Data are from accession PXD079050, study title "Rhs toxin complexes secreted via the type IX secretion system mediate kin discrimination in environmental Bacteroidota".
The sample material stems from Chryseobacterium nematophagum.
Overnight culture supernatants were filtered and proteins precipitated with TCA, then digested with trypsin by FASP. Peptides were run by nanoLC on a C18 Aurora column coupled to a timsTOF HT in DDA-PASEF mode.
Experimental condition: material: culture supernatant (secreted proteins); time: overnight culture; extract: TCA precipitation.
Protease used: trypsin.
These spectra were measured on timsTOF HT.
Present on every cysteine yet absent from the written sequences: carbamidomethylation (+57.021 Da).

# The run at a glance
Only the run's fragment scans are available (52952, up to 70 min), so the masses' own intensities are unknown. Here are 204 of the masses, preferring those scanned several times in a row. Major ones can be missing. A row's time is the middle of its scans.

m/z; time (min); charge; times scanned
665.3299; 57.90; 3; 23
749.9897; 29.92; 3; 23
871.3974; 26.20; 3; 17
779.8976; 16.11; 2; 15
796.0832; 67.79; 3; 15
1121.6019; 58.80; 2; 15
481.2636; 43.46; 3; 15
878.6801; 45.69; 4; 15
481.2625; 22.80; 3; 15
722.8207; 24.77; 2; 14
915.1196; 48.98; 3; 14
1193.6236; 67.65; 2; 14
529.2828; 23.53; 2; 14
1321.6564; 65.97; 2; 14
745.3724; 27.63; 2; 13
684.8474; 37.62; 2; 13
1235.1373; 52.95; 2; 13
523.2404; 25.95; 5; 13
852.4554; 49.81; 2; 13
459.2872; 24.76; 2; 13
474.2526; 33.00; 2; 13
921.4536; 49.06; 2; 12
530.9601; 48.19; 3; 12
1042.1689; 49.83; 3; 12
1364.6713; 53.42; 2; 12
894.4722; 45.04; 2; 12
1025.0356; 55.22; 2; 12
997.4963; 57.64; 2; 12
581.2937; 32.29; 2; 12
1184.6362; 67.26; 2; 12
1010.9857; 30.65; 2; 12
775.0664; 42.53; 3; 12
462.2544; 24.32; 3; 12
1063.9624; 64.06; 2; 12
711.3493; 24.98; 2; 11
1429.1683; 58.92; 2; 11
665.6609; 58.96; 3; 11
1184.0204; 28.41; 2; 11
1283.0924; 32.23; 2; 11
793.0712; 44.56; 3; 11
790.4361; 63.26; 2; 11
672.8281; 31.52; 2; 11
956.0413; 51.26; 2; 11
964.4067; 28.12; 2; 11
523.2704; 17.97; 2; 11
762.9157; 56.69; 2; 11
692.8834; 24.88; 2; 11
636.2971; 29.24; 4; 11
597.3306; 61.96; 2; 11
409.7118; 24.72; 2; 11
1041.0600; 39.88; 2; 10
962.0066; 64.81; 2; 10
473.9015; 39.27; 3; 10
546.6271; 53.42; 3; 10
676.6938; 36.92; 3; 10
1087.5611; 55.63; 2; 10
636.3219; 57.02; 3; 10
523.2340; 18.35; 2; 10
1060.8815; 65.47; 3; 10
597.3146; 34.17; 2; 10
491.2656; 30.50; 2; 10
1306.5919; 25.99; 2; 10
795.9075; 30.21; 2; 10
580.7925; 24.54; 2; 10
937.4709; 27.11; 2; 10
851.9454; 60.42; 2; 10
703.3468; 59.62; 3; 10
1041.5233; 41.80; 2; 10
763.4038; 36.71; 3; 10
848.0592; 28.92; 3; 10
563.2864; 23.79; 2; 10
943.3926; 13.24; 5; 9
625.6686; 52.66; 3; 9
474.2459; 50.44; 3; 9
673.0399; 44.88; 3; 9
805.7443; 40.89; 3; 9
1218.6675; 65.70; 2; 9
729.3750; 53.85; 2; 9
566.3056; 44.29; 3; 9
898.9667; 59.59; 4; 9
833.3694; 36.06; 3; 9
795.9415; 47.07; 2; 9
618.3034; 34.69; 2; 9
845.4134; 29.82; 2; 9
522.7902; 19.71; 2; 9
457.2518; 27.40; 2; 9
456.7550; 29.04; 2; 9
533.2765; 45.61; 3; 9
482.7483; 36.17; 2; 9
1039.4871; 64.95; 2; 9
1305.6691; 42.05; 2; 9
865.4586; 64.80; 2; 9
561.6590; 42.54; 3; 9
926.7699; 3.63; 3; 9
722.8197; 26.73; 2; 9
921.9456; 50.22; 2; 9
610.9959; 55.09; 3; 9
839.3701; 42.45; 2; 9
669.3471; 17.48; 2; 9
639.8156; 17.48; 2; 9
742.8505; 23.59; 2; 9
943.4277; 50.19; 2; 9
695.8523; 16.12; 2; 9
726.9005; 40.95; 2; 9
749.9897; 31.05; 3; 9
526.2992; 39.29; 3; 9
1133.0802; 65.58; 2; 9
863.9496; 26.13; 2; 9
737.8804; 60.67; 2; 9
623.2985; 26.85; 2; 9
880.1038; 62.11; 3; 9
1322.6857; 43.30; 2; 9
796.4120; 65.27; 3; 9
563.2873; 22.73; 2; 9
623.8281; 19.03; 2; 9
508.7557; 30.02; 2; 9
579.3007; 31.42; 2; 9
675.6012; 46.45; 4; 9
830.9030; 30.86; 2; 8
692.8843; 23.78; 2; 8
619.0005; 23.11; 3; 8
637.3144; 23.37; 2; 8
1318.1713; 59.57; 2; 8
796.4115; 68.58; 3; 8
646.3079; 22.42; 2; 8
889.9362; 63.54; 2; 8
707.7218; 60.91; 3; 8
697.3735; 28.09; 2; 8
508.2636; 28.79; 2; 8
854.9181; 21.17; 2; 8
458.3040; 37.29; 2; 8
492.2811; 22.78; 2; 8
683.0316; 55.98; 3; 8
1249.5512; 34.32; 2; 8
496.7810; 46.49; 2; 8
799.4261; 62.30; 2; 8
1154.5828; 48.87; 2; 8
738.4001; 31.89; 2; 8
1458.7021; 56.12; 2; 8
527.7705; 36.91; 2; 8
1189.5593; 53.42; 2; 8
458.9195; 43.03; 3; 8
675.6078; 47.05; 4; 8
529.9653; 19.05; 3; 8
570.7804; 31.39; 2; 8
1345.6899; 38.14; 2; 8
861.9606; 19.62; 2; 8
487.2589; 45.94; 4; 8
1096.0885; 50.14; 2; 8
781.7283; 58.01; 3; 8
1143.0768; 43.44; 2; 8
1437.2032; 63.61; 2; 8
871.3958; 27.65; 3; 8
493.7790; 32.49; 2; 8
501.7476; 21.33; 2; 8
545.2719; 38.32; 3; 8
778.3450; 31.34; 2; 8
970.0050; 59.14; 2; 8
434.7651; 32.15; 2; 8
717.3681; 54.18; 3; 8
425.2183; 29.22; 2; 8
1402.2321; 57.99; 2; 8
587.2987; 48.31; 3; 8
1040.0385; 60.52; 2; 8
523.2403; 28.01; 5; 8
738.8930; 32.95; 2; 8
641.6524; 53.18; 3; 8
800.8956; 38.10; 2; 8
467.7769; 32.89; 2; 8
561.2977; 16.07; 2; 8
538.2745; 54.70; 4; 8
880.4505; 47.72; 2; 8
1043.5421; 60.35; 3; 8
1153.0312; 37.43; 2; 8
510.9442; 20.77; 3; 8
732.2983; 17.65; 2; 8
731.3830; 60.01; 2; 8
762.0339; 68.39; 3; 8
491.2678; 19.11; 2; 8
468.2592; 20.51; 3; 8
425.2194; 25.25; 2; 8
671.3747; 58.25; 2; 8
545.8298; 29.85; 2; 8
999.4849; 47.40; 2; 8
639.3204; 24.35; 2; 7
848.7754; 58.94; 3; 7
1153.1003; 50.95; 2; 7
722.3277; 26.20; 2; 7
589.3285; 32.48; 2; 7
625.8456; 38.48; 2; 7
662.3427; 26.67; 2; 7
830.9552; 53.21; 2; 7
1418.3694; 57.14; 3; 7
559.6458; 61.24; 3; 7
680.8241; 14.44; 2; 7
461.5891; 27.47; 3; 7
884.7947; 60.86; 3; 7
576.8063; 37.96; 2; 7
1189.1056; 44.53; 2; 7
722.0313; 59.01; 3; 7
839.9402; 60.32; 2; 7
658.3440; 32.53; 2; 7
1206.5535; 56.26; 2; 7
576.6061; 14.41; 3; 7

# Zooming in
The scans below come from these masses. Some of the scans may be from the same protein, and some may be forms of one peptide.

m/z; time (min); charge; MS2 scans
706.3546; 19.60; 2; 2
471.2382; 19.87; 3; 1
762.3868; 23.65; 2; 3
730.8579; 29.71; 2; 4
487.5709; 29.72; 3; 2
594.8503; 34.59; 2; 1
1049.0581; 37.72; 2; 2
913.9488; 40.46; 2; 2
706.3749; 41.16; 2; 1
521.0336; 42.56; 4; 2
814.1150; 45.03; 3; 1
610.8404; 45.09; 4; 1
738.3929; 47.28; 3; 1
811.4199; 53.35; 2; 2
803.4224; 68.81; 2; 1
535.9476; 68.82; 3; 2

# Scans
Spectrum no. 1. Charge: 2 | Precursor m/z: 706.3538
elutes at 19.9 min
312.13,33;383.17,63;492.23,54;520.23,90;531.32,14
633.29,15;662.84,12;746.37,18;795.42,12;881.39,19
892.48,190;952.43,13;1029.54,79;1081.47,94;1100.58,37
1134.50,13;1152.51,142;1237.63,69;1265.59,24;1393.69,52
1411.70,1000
Fragment annotation:
- 531.32: y5
- 795.42: y7
- 892.48: y8
- 1029.54: y9
- 1100.58: y10
- 1237.63: y11
- 662.84: y12^2
- 312.13: b3
- 383.17: b4
- 520.23: b5
- 881.39: b8
- 952.43: b9
- 1081.47: b10
- 1152.51: b11
- 1265.59: b12
- 633.29: b12^2
- 1134.50: b11-18
- 492.23: a5
- 1411.70: parent
Candidate peptides: {"SSHAHPTYAEAIK": "almost certain, 99%"}
From: Dihydrolipoyl dehydrogenase (lpdA, A0A3M7TIV1)

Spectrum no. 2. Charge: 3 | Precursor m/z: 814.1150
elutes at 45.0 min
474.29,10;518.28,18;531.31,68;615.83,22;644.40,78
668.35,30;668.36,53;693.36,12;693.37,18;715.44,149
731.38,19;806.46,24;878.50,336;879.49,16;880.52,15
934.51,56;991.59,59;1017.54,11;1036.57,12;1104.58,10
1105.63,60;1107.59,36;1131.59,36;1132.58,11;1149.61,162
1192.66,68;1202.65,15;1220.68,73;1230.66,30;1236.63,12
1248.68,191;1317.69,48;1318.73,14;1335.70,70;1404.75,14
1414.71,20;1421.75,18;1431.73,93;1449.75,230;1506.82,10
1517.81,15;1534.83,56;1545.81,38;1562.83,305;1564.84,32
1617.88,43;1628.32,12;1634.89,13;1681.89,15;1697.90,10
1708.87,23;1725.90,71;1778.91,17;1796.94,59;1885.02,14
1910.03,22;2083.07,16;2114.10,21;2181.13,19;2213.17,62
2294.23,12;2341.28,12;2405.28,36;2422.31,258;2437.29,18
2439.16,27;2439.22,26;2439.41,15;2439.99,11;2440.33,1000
Fragment annotation:
- 474.29: y4
- 531.31: y5
- 644.40: y6
- 715.44: y7
- 878.50: y8
- 991.59: y9
- 1105.63: y10
- 1192.66: y11
- 1506.82: y14
- 1634.89: y15
- 1885.02: y17
- 2114.10: y19
- 2213.17: y20
- 2341.28: y21
- 693.37: b6
- 806.46: b7
- 934.51: b8
- 518.28: b9^2
- 1149.61: b10
- 1248.68: b11
- 1335.70: b12
- 668.35: b12^2
- 1449.75: b13
- 1562.83: b14
- 1725.90: b15
- 1796.94: b16
- 1910.03: b17
- 2181.13: b20
- 2294.23: b21
- 1017.54: b9-18
- 1131.59: b10-18
- 1132.58: b10-17
- 1230.66: b11-18
- 615.83: b11-18^2
- 1317.69: b12-18
- 1431.73: b13-18
- 1545.81: b14-17
- 1708.87: b15-17
- 1778.91: b16-18
- 1220.68: a11
- 1421.75: a13
- 1534.83: a14
- 1697.90: a15
- 2440.33: parent
Candidate peptides: {"VKVNDHLQTNVSNIYAIGDVIK": "almost certain, 99%"}
From: Dihydrolipoyl dehydrogenase (lpdA, A0A3M7TIV1)

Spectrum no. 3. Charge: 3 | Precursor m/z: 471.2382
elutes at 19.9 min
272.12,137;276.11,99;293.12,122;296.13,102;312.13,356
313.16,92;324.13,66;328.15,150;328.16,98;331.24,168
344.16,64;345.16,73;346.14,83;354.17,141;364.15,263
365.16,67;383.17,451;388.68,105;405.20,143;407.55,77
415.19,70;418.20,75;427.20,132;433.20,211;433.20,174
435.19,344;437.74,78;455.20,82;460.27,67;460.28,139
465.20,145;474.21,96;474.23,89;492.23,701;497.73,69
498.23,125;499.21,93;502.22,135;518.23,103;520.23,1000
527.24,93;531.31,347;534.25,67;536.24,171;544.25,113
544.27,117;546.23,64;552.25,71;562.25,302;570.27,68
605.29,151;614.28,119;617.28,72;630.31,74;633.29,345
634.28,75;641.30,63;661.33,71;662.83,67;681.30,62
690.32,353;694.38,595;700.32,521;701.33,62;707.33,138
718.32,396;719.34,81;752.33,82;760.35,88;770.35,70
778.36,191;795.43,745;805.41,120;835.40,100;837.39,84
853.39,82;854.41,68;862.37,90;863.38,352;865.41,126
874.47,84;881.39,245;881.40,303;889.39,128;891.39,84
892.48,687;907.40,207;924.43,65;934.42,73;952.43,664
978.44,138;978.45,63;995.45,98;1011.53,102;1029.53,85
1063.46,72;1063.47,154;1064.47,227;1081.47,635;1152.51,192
The same neutral mass as scan 1, in a different charge state and at about the same time. Recurring here: scan 1's b9, b10, b11, y5, y7, y8, y9 and y12^2.
Fragment annotation:
- 331.24: y3
- 460.28: y4
- 531.31: y5
- 694.38: y6
- 795.43: y7
- 892.48: y8
- 1029.53: y9
- 662.83: y12^2
- 312.13: b3
- 383.17: b4
- 520.23: b5
- 617.28: b6
- 718.32: b7
- 881.39: b8
- 952.43: b9
- 1081.47: b10
- 1152.51: b11
- 874.47: y8-18
- 437.74: y8-18^2
- 1011.53: y9-18
- 502.22: b5-18
- 700.32: b7-18
- 863.38: b8-18
- 934.42: b9-18
- 1063.46: b10-18
- 492.23: a5
- 853.39: a8
- 924.43: a9
- 296.13: internal-SHA
- 346.14: internal-YAE-18
- 364.15: internal-YAE
- 435.19: internal-YAEA
- 465.20: internal-TYAE
- 562.25: internal-PTYAE
- 633.29: internal-PTYAEA
Candidate peptides: {"SSHAHPTYAEAIK": "almost certain, 99%"}
From: Dihydrolipoyl dehydrogenase (lpdA, A0A3M7TIV1)

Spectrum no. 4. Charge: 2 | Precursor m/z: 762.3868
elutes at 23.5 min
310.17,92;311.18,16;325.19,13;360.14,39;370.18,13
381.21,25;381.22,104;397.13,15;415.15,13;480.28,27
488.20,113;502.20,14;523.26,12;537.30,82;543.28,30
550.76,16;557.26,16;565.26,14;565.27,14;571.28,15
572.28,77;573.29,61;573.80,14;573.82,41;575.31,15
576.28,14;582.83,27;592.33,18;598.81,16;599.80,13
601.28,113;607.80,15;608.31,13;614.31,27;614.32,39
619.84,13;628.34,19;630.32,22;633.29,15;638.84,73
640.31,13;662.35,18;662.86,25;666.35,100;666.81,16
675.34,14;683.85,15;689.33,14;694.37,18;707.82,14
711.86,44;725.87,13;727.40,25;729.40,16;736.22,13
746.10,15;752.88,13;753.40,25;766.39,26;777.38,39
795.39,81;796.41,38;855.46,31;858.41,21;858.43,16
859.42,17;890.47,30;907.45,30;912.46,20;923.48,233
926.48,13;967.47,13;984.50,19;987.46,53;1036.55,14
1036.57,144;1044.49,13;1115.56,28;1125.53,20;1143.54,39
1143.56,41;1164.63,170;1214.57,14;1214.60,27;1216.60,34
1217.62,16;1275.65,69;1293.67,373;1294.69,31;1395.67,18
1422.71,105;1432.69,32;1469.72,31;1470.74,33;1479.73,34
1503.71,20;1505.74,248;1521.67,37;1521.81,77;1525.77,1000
Fragment annotation:
- 310.17: y2
- 381.22: y3
- 480.28: y4
- 537.30: y5
- 666.35: y6
- 795.39: y7
- 923.48: y8
- 1036.57: y9
- 1164.63: y10
- 582.83: y10^2
- 1293.67: y11
- 1422.71: y12
- 711.86: y12^2
- 360.14: b3
- 488.20: b4
- 601.28: b5
- 858.43: b7
- 987.46: b8
- 1044.49: b9
- 1143.54: b10
- 572.28: b10^2
- 1214.60: b11
- 607.80: b11^2
- 689.33: b12^2
- 777.38: y7-18
- 573.82: y10-18^2
- 1275.65: y11-18
- 1125.53: b10-18
- 573.29: a5
- 1115.56: a10
Candidate peptides: {"TEEQLKEEGVAYK": "almost certain, 99%"}
From: Dihydrolipoyl dehydrogenase (lpdA, A0A3M7TIV1)

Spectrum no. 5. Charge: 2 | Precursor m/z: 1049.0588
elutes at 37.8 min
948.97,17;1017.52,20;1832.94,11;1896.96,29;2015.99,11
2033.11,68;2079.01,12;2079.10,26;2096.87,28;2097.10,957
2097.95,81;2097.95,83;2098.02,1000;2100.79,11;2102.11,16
Fragment annotation:
- 2097.10: parent
Candidate peptides: {"IIADEKTDEVLGM[Oxidation]HIIGAR": "about even, 60%"}
From: Dihydrolipoyl dehydrogenase (lpdA, A0A3M7TIV1), if the peptide is right

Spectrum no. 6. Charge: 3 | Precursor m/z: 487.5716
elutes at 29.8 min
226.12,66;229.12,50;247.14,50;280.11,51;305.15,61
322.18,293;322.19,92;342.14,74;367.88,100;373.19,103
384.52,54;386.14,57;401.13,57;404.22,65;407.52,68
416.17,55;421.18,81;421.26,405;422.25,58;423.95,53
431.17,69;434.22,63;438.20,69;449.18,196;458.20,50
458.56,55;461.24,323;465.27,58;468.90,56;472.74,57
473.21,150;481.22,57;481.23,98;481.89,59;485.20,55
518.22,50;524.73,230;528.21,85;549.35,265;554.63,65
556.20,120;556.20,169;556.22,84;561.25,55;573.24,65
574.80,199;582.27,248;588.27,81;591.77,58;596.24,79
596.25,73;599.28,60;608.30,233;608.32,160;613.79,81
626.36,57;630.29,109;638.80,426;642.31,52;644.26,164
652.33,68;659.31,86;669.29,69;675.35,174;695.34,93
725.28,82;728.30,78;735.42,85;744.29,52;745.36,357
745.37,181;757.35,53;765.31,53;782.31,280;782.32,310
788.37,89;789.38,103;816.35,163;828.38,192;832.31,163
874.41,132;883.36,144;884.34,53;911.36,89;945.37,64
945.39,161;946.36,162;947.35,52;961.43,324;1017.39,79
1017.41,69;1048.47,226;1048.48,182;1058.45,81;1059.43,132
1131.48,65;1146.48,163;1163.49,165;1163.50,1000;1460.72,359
Fragment annotation:
- 461.24: y4
- 608.30: y5
- 745.36: y6
- 373.19: y6^2
- 874.41: y7
- 961.43: y8
- 481.22: y8^2
- 1048.47: y9
- 524.73: y9^2
- 1163.49: y10
- 638.80: y11^2
- 695.34: y12^2
- 1146.48: y10-17
- 573.24: y10-18^2
- 630.29: y11-17^2
- 481.89: parent-17^3
Candidate peptides: {"ALLDSSEHFENAK": "almost certain, 99%"}
From: Dihydrolipoyl dehydrogenase (lpdA, A0A3M7TIV1)

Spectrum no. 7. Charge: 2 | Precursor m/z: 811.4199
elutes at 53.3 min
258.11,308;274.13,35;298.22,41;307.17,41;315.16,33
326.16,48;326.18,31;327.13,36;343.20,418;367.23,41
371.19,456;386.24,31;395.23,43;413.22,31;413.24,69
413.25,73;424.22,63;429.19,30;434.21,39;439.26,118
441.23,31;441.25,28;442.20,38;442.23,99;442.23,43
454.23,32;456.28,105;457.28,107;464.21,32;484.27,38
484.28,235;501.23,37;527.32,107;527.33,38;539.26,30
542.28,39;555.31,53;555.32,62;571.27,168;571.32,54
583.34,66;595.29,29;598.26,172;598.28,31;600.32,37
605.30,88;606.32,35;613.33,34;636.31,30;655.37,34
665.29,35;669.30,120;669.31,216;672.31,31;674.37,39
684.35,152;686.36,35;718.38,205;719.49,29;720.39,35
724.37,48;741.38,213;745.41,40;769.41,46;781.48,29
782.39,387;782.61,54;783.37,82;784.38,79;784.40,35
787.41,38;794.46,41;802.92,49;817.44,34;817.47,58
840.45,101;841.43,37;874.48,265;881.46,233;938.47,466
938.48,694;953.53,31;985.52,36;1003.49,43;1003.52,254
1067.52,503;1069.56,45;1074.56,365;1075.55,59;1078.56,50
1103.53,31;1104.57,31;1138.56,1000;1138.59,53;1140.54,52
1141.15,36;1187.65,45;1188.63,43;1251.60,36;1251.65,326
Fragment annotation:
- 598.26: y4
- 669.30: y5
- 782.39: y6
- 881.46: y7
- 441.23: y7^2
- 938.47: y8
- 1067.52: y9
- 1138.56: y10
- 1251.65: y11
- 258.11: b3
- 371.19: b4
- 484.28: b5
- 555.32: b6
- 684.35: b7
- 741.38: b8
- 840.45: b9
- 953.53: b10
- 434.21: y3-17
- 874.48: y8-64
- 1003.52: y9-64
- 1074.56: y10-64
- 1187.65: y11-64
- 343.20: a4
- 456.28: a5
- 527.32: a6
- 802.92: parent-17^2
- 413.24: internal-ADLI
Candidate peptides: {"AADLIAEGVIAM[Oxidation]EFR": "almost certain, 99%"}
From: Dihydrolipoyl dehydrogenase (lpdA, A0A3M7TIV1)

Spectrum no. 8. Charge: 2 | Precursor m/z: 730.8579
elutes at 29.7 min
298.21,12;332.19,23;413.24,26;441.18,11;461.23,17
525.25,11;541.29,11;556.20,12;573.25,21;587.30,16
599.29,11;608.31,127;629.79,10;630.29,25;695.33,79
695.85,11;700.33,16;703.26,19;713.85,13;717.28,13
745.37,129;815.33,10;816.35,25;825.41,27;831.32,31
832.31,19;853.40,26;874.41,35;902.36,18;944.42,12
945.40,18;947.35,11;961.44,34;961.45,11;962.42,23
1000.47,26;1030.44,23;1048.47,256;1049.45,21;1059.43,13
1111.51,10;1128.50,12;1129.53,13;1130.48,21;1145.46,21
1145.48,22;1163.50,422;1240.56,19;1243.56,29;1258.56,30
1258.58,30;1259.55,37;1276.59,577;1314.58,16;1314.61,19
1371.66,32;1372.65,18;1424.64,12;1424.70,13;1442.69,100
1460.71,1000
Same neutral mass as scan 6, at another charge and at about the same time. Shared peaks include that scan's y4, y5, y6, y7, y8, y9, y10 and y12^2.
Fragment annotation:
- 332.19: y3
- 461.23: y4
- 608.31: y5
- 745.37: y6
- 874.41: y7
- 961.44: y8
- 1048.47: y9
- 1163.50: y10
- 1276.59: y11
- 695.33: y12^2
- 298.21: b3
- 413.24: b4
- 587.30: b6
- 853.40: b8
- 1000.47: b9
- 1129.53: b10
- 1243.56: b11
- 1314.61: b12
- 944.42: y8-17
- 1145.48: y10-18
- 573.25: y10-18^2
- 1259.55: y11-17
- 629.79: y11-18^2
- 630.29: y11-17^2
- 1371.66: y12-18
- 1372.65: y12-17
- 1111.51: b10-18
- 825.41: a8
- 1460.71: parent
Candidate peptides: {"ALLDSSEHFENAK": "almost certain, 99%"}
From: Dihydrolipoyl dehydrogenase (lpdA, A0A3M7TIV1)

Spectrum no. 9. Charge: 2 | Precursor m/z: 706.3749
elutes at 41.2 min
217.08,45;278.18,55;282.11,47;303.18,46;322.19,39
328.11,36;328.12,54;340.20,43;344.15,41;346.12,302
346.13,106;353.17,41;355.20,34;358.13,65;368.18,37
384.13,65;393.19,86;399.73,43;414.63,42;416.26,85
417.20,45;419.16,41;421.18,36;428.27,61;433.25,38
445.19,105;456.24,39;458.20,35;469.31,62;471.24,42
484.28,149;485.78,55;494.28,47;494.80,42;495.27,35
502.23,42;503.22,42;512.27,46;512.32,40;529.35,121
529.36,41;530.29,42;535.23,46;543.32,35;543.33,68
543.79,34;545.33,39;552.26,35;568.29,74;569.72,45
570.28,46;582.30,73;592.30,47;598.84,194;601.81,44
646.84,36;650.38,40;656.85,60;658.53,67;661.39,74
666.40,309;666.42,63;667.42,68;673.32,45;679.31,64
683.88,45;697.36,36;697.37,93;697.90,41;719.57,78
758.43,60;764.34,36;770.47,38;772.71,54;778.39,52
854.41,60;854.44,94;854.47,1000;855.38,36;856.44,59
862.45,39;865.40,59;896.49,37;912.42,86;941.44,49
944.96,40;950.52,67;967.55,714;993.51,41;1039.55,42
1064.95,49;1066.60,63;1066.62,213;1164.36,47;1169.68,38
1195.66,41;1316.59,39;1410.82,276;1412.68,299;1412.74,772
Fragment annotation:
- 303.18: y3
- 416.26: y4
- 529.35: y5
- 666.40: y6
- 854.47: y8
- 967.55: y9
- 484.28: y9^2
- 1066.62: y10
- 1195.66: y11
- 217.08: b2
- 346.12: b3
- 445.19: b4
- 512.32: y5-17
- 950.52: y9-17
- 646.84: y12-18^2
- 328.12: b3-18
- 865.40: b8-18
- 417.20: a4
- 697.37: parent-18^2
- 344.15: internal-DEV
Candidate peptides: {"TDEVLGMHIIGAR": "almost certain, 99%"}
From: Dihydrolipoyl dehydrogenase (lpdA, A0A3M7TIV1)

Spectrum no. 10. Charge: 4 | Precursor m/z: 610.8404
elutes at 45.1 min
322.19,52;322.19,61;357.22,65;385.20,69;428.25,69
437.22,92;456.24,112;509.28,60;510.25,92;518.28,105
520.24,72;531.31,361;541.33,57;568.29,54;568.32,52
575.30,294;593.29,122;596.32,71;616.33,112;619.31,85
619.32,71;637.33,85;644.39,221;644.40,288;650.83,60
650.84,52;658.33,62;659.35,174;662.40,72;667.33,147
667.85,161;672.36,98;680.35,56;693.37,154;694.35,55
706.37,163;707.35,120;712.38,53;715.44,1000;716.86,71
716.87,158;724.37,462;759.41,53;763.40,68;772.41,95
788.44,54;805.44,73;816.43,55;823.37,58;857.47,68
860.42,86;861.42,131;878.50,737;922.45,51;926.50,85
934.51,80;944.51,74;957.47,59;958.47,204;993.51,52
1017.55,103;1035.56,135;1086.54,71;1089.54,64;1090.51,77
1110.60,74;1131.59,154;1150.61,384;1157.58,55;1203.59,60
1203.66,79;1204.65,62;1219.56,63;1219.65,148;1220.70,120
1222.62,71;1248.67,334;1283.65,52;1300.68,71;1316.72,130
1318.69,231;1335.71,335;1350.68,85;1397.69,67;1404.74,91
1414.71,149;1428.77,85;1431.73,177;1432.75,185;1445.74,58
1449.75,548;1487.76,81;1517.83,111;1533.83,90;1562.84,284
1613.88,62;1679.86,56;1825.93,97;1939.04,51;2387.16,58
Same neutral mass as scan 2, in a different charge state and at about the same time. Recurring here: that scan's b11, b12, b13, b14, y5, y6, y7 and y8.
Fragment annotation:
- 531.31: y5
- 644.40: y6
- 715.44: y7
- 878.50: y8
- 693.37: b6
- 934.51: b8
- 1035.56: b9
- 518.28: b9^2
- 575.30: b10^2
- 1248.67: b11
- 1335.71: b12
- 1449.75: b13
- 1562.84: b14
- 788.44: b7-18
- 1017.55: b9-18
- 509.28: b9-18^2
- 1131.59: b10-18
- 616.33: b11-17^2
- 1318.69: b12-17
- 659.35: b12-18^2
- 1431.73: b13-18
- 716.86: b13-17^2
Candidate peptides: {"VKVNDHLQTNVSNIYAIGDVIK": "almost certain, 99%"}
From: Dihydrolipoyl dehydrogenase (lpdA, A0A3M7TIV1)

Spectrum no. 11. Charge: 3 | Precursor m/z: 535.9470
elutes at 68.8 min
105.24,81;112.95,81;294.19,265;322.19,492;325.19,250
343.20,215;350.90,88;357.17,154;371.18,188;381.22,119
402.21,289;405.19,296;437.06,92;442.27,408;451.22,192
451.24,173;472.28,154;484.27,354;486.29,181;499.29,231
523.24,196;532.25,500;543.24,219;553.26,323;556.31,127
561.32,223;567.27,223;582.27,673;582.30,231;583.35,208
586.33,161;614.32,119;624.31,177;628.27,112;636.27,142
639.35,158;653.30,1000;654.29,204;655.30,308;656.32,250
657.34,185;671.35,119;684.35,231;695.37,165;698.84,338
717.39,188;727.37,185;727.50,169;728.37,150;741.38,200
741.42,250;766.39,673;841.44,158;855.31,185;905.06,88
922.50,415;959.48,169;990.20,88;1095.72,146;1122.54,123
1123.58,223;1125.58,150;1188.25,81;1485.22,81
Against scan 7, the neutral mass is about 16.01 Da lighter. Shared peaks include scan 7's b5, b7 and b8. Moved by the same mass: scan 7's y5 to 653.30, y6 to 766.39, y10 to 1122.54.
Fragment annotation:
- 322.19: y2
- 451.24: y3
- 582.27: y4
- 653.30: y5
- 766.39: y6
- 922.50: y8
- 1122.54: y10
- 484.27: b5
- 684.35: b7
- 741.38: b8
- 636.27: y5-17
- 553.26: y10-17^2
Candidate peptides: {"AADLIAEGVIAMEFR": "almost certain, 99%"}
From: Dihydrolipoyl dehydrogenase (lpdA, A0A3M7TIV1)

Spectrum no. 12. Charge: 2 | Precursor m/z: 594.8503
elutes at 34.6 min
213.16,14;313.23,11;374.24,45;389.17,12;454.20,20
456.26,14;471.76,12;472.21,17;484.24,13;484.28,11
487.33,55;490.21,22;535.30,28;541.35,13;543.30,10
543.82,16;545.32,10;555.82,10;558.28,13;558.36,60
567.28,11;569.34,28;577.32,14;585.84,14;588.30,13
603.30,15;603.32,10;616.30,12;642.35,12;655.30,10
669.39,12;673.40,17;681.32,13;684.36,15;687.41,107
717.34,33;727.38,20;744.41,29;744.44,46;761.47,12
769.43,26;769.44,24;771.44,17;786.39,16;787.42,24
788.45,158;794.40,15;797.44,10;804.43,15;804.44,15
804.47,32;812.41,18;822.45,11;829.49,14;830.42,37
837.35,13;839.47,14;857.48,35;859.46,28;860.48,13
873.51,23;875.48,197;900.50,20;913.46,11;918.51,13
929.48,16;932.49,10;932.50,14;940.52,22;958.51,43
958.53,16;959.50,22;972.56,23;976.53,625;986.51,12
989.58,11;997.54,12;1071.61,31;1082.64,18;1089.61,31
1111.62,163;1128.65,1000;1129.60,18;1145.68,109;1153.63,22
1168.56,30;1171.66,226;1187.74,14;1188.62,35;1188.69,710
Fragment annotation:
- 374.24: y3
- 487.33: y4
- 558.36: y5
- 687.41: y6
- 788.45: y7
- 875.48: y8
- 976.53: y9
- 1089.61: y10
- 545.32: y10^2
- 213.16: b2
- 929.48: b9
- 669.39: y6-18
- 771.44: y7-17
- 857.48: y8-18
- 958.53: y9-18
- 959.50: y9-17
- 1071.61: y10-18
- 484.28: b5-18
- 684.36: b7-18
- 797.44: b8-18
- 585.84: parent-18^2
- 1188.69: parent
- 389.17: internal-STEA
Candidate peptides: {"VITSTEALNLK": "almost certain, 99%"}
From: Dihydrolipoyl dehydrogenase (lpdA, A0A3M7TIV1)

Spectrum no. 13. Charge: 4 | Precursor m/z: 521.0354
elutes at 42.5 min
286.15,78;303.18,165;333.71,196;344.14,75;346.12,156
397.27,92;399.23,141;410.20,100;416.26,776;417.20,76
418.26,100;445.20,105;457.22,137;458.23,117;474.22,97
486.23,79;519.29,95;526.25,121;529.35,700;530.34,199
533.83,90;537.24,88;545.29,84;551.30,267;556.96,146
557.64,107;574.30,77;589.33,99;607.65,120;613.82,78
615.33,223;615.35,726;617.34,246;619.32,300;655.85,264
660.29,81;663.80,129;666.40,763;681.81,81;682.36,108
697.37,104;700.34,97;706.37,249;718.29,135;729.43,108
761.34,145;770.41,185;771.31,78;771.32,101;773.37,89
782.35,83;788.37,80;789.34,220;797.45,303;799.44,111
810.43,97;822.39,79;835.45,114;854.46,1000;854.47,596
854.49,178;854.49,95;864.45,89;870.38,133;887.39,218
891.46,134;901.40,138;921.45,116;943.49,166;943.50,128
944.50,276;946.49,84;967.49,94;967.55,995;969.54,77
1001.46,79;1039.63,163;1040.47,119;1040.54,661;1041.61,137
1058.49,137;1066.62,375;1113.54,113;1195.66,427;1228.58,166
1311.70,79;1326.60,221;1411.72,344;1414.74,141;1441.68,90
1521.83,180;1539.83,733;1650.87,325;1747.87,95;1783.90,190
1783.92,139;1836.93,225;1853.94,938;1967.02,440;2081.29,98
Against scan 9, the neutral mass is about 669.38 Da heavier. Shared peaks include scan 9's y3, y4, y5, y6, y8, y9, y10 and y11.
Fragment annotation:
- 303.18: y3
- 416.26: y4
- 529.35: y5
- 666.40: y6
- 333.71: y6^2
- 797.45: y7
- 399.23: y7^2
- 854.47: y8
- 967.55: y9
- 1066.62: y10
- 1195.66: y11
- 655.85: y12^2
- 1411.72: y13
- 706.37: y13^2
- 1539.83: y14
- 556.96: y15^3
- 1783.90: y16
- 286.15: y3-17
- 589.33: y11-18^2
- 697.37: y13-18^2
- 1521.83: y14-18
- 1650.87: y15-18
- 1836.93: y17-18
- 344.14: internal-DEV
- 346.12: internal-TDE
- 474.22: internal-DEKT
Candidate peptides: {"IIADEKTDEVLGMHIIGAR": "almost certain, 99%"}
From: Dihydrolipoyl dehydrogenase (lpdA, A0A3M7TIV1)

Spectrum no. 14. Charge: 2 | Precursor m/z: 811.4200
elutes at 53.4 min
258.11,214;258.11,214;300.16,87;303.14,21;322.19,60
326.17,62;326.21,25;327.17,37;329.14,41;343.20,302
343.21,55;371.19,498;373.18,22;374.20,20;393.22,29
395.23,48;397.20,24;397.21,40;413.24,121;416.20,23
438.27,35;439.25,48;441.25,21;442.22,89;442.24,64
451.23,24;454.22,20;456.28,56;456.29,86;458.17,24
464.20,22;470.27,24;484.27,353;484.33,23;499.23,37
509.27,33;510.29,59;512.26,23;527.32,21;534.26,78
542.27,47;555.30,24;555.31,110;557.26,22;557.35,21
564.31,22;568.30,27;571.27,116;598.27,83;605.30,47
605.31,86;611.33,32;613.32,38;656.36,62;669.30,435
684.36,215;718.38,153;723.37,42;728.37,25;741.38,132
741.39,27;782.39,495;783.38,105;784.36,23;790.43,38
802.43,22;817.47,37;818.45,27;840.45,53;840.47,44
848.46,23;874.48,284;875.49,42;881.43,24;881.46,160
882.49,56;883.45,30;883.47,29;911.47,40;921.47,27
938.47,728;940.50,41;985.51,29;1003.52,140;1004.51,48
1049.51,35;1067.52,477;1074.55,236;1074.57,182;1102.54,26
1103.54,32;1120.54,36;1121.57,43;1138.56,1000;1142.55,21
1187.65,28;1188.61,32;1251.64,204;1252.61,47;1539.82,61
The same precursor as scan 7 and at about the same time. Shared peaks include scan 7's y4, y5, y6, y7, y8, y9, y10 and y11.
Fragment annotation:
- 322.19: y2
- 451.23: y3
- 598.27: y4
- 669.30: y5
- 782.39: y6
- 881.46: y7
- 938.47: y8
- 1067.52: y9
- 534.26: y9^2
- 1138.56: y10
- 1251.64: y11
- 258.11: b3
- 371.19: b4
- 484.27: b5
- 555.31: b6
- 684.36: b7
- 741.38: b8
- 840.45: b9
- 605.30: y5-64
- 718.38: y6-64
- 874.48: y8-64
- 1003.52: y9-64
- 1049.51: y9-18
- 1120.54: y10-18
- 723.37: b8-18
- 343.20: a4
- 527.32: a6
- 656.36: a7
Candidate peptides: {"AADLIAEGVIAM[Oxidation]EFR": "almost certain, 99%"}
From: Dihydrolipoyl dehydrogenase (lpdA, A0A3M7TIV1)

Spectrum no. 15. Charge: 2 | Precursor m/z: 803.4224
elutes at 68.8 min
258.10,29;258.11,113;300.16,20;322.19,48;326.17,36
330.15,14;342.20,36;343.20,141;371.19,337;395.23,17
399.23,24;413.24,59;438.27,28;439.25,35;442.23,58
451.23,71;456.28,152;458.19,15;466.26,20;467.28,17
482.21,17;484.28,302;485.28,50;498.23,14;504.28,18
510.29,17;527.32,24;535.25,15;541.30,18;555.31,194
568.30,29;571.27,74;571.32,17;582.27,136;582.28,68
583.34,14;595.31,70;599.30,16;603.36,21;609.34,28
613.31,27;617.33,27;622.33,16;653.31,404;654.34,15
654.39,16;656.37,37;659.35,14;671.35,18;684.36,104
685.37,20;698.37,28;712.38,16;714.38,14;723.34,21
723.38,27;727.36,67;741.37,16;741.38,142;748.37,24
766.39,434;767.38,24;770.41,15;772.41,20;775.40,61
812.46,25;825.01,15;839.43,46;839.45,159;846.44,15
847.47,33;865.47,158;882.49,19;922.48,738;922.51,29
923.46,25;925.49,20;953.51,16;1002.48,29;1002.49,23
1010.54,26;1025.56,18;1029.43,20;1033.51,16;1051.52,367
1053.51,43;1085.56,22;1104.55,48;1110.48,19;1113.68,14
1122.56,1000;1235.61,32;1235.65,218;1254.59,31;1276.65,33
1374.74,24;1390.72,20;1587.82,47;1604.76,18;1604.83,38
Same neutral mass as scan 11, in a different charge state and at about the same time. Shared peaks include scan 11's b8, y2, y3, y4, y5, y6, y8 and y10.
Fragment annotation:
- 322.19: y2
- 451.23: y3
- 582.27: y4
- 653.31: y5
- 766.39: y6
- 865.47: y7
- 922.48: y8
- 1051.52: y9
- 1122.56: y10
- 1235.65: y11
- 258.11: b3
- 371.19: b4
- 484.28: b5
- 555.31: b6
- 684.36: b7
- 741.38: b8
- 1033.51: y9-18
- 1104.55: y10-18
- 466.26: b5-18
- 343.20: a4
- 456.28: a5
- 527.32: a6
- 300.16: internal-ADL
- 342.20: internal-DLI
- 413.24: internal-ADLI
Candidate peptides: {"AADLIAEGVIAMEFR": "almost certain, 99%"}
From: Dihydrolipoyl dehydrogenase (lpdA, A0A3M7TIV1)

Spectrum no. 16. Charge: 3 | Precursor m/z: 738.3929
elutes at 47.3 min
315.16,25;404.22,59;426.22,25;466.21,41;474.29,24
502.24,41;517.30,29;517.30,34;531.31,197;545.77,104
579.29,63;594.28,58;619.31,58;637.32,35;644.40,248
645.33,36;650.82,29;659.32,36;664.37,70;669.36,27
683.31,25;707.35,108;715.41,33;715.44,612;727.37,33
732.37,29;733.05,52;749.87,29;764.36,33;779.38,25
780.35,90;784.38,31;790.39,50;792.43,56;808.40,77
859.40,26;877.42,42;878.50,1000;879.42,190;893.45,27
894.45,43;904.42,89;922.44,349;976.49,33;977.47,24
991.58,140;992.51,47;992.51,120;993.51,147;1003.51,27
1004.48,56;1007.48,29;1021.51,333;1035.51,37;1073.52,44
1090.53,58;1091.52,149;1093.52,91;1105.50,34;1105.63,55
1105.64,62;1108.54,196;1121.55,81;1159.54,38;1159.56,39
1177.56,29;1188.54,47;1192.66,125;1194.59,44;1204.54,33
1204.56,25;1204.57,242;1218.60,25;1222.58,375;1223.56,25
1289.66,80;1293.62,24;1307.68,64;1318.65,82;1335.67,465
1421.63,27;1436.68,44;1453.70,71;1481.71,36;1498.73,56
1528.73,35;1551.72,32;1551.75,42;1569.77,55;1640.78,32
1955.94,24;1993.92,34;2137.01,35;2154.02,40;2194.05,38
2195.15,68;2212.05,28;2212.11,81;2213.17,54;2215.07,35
Against scan 2, the neutral mass is about 227.17 Da lighter. Shared peaks include that scan's y4, y5, y6, y7, y8, y9, y10 and y11. Moved by the same mass: that scan's b6 to 466.21 (b4 here), b7 to 579.29 (b5 here), b8 to 707.35 (b6 here), b10 to 922.44 (b8 here), b11 to 1021.51 (b9 here).
Fragment annotation:
- 474.29: y4
- 531.31: y5
- 644.40: y6
- 715.44: y7
- 878.50: y8
- 991.58: y9
- 1105.63: y10
- 1192.66: y11
- 466.21: b4
- 579.29: b5
- 707.35: b6
- 808.40: b7
- 922.44: b8
- 1021.51: b9
- 1108.54: b10
- 1222.58: b11
- 1335.67: b12
- 1498.73: b13
- 749.87: b13^2
- 1569.77: b14
- 790.39: b7-18
- 904.42: b8-18
- 1003.51: b9-18
- 1004.48: b9-17
- 1090.53: b10-18
- 1091.52: b10-17
- 545.77: b10-18^2
- 1204.57: b11-18
- 1318.65: b12-17
- 659.32: b12-18^2
- 1481.71: b13-17
- 1551.75: b14-18
- 894.45: a8
- 993.51: a9
- 1194.59: a11
- 1307.68: a12
- 2213.17: parent
Candidate peptides: {"VNDHLQTNVSNIYAIGDVIK": "almost certain, 99%"}
From: Dihydrolipoyl dehydrogenase (lpdA, A0A3M7TIV1)

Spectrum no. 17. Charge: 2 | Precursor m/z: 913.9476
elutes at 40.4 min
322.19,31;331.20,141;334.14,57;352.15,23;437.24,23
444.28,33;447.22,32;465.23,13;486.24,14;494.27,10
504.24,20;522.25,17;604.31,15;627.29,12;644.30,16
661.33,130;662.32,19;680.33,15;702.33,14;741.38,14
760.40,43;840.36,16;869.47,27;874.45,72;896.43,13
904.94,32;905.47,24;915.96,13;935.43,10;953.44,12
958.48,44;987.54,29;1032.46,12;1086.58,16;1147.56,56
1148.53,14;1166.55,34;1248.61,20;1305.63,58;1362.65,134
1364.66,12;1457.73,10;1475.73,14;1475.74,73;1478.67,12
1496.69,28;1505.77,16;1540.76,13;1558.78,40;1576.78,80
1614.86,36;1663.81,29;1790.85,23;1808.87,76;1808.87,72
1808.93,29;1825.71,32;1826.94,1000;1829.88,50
Fragment annotation:
- 331.20: y3
- 444.28: y4
- 604.31: y5
- 661.33: y6
- 760.40: y7
- 874.45: y8
- 987.54: y9
- 494.27: y9^2
- 1147.56: y10
- 1248.61: y11
- 1305.63: y12
- 1362.65: y13
- 1475.74: y14
- 1576.78: y15
- 1663.81: y16
- 352.15: b3
- 465.23: b4
- 522.25: b5
- 680.33: b7
- 840.36: b8
- 953.44: b9
- 1166.55: b11
- 1496.69: b14
- 644.30: y6-17
- 1457.73: y14-18
- 1558.78: y15-18
- 334.14: b3-18
- 447.22: b4-18
- 504.24: b5-18
- 662.32: b7-18
- 935.43: b9-18
- 1478.67: b14-18
- 437.24: a4
- 904.94: parent-18^2
Candidate peptides: {"YSTLGGTCLNVGCIPSK": "almost certain, 99%"}
From: Dihydrolipoyl dehydrogenase (lpdA, A0A3M7TIV1)

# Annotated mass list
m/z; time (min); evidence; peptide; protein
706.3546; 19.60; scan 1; SSHAHPTYAEAIK; lpdA
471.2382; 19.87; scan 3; SSHAHPTYAEAIK; lpdA
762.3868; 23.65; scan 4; TEEQLKEEGVAYK; lpdA
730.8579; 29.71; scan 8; ALLDSSEHFENAK; lpdA
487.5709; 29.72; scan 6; ALLDSSEHFENAK; lpdA
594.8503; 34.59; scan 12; VITSTEALNLK; lpdA
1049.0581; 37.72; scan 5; IIADEKTDEVLGM[Oxidation]HIIGAR (uncertain); lpdA, if the peptide is right
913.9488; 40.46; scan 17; YSTLGGTCLNVGCIPSK; lpdA
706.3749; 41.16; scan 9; TDEVLGMHIIGAR; lpdA
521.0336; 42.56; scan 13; IIADEKTDEVLGMHIIGAR; lpdA
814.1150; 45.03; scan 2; VKVNDHLQTNVSNIYAIGDVIK; lpdA
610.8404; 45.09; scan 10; VKVNDHLQTNVSNIYAIGDVIK; lpdA
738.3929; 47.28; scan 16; VNDHLQTNVSNIYAIGDVIK; lpdA
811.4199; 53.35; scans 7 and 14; AADLIAEGVIAM[Oxidation]EFR; lpdA
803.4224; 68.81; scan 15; AADLIAEGVIAMEFR; lpdA
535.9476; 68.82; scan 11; AADLIAEGVIAMEFR; lpdA

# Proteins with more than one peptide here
- Scans 1, 2, 3, 4, 6, 7, 8, 9, 10, 11, 12, 13, 14, 15, 16 and 17: 10 peptides of Dihydrolipoyl dehydrogenase (lpdA, A0A3M7TIV1). These scans cover residues 35-64, 161-171, 295-316, 363-375, 399-432 and 441-453 of its 467 residues. Scan 5 may belong here too.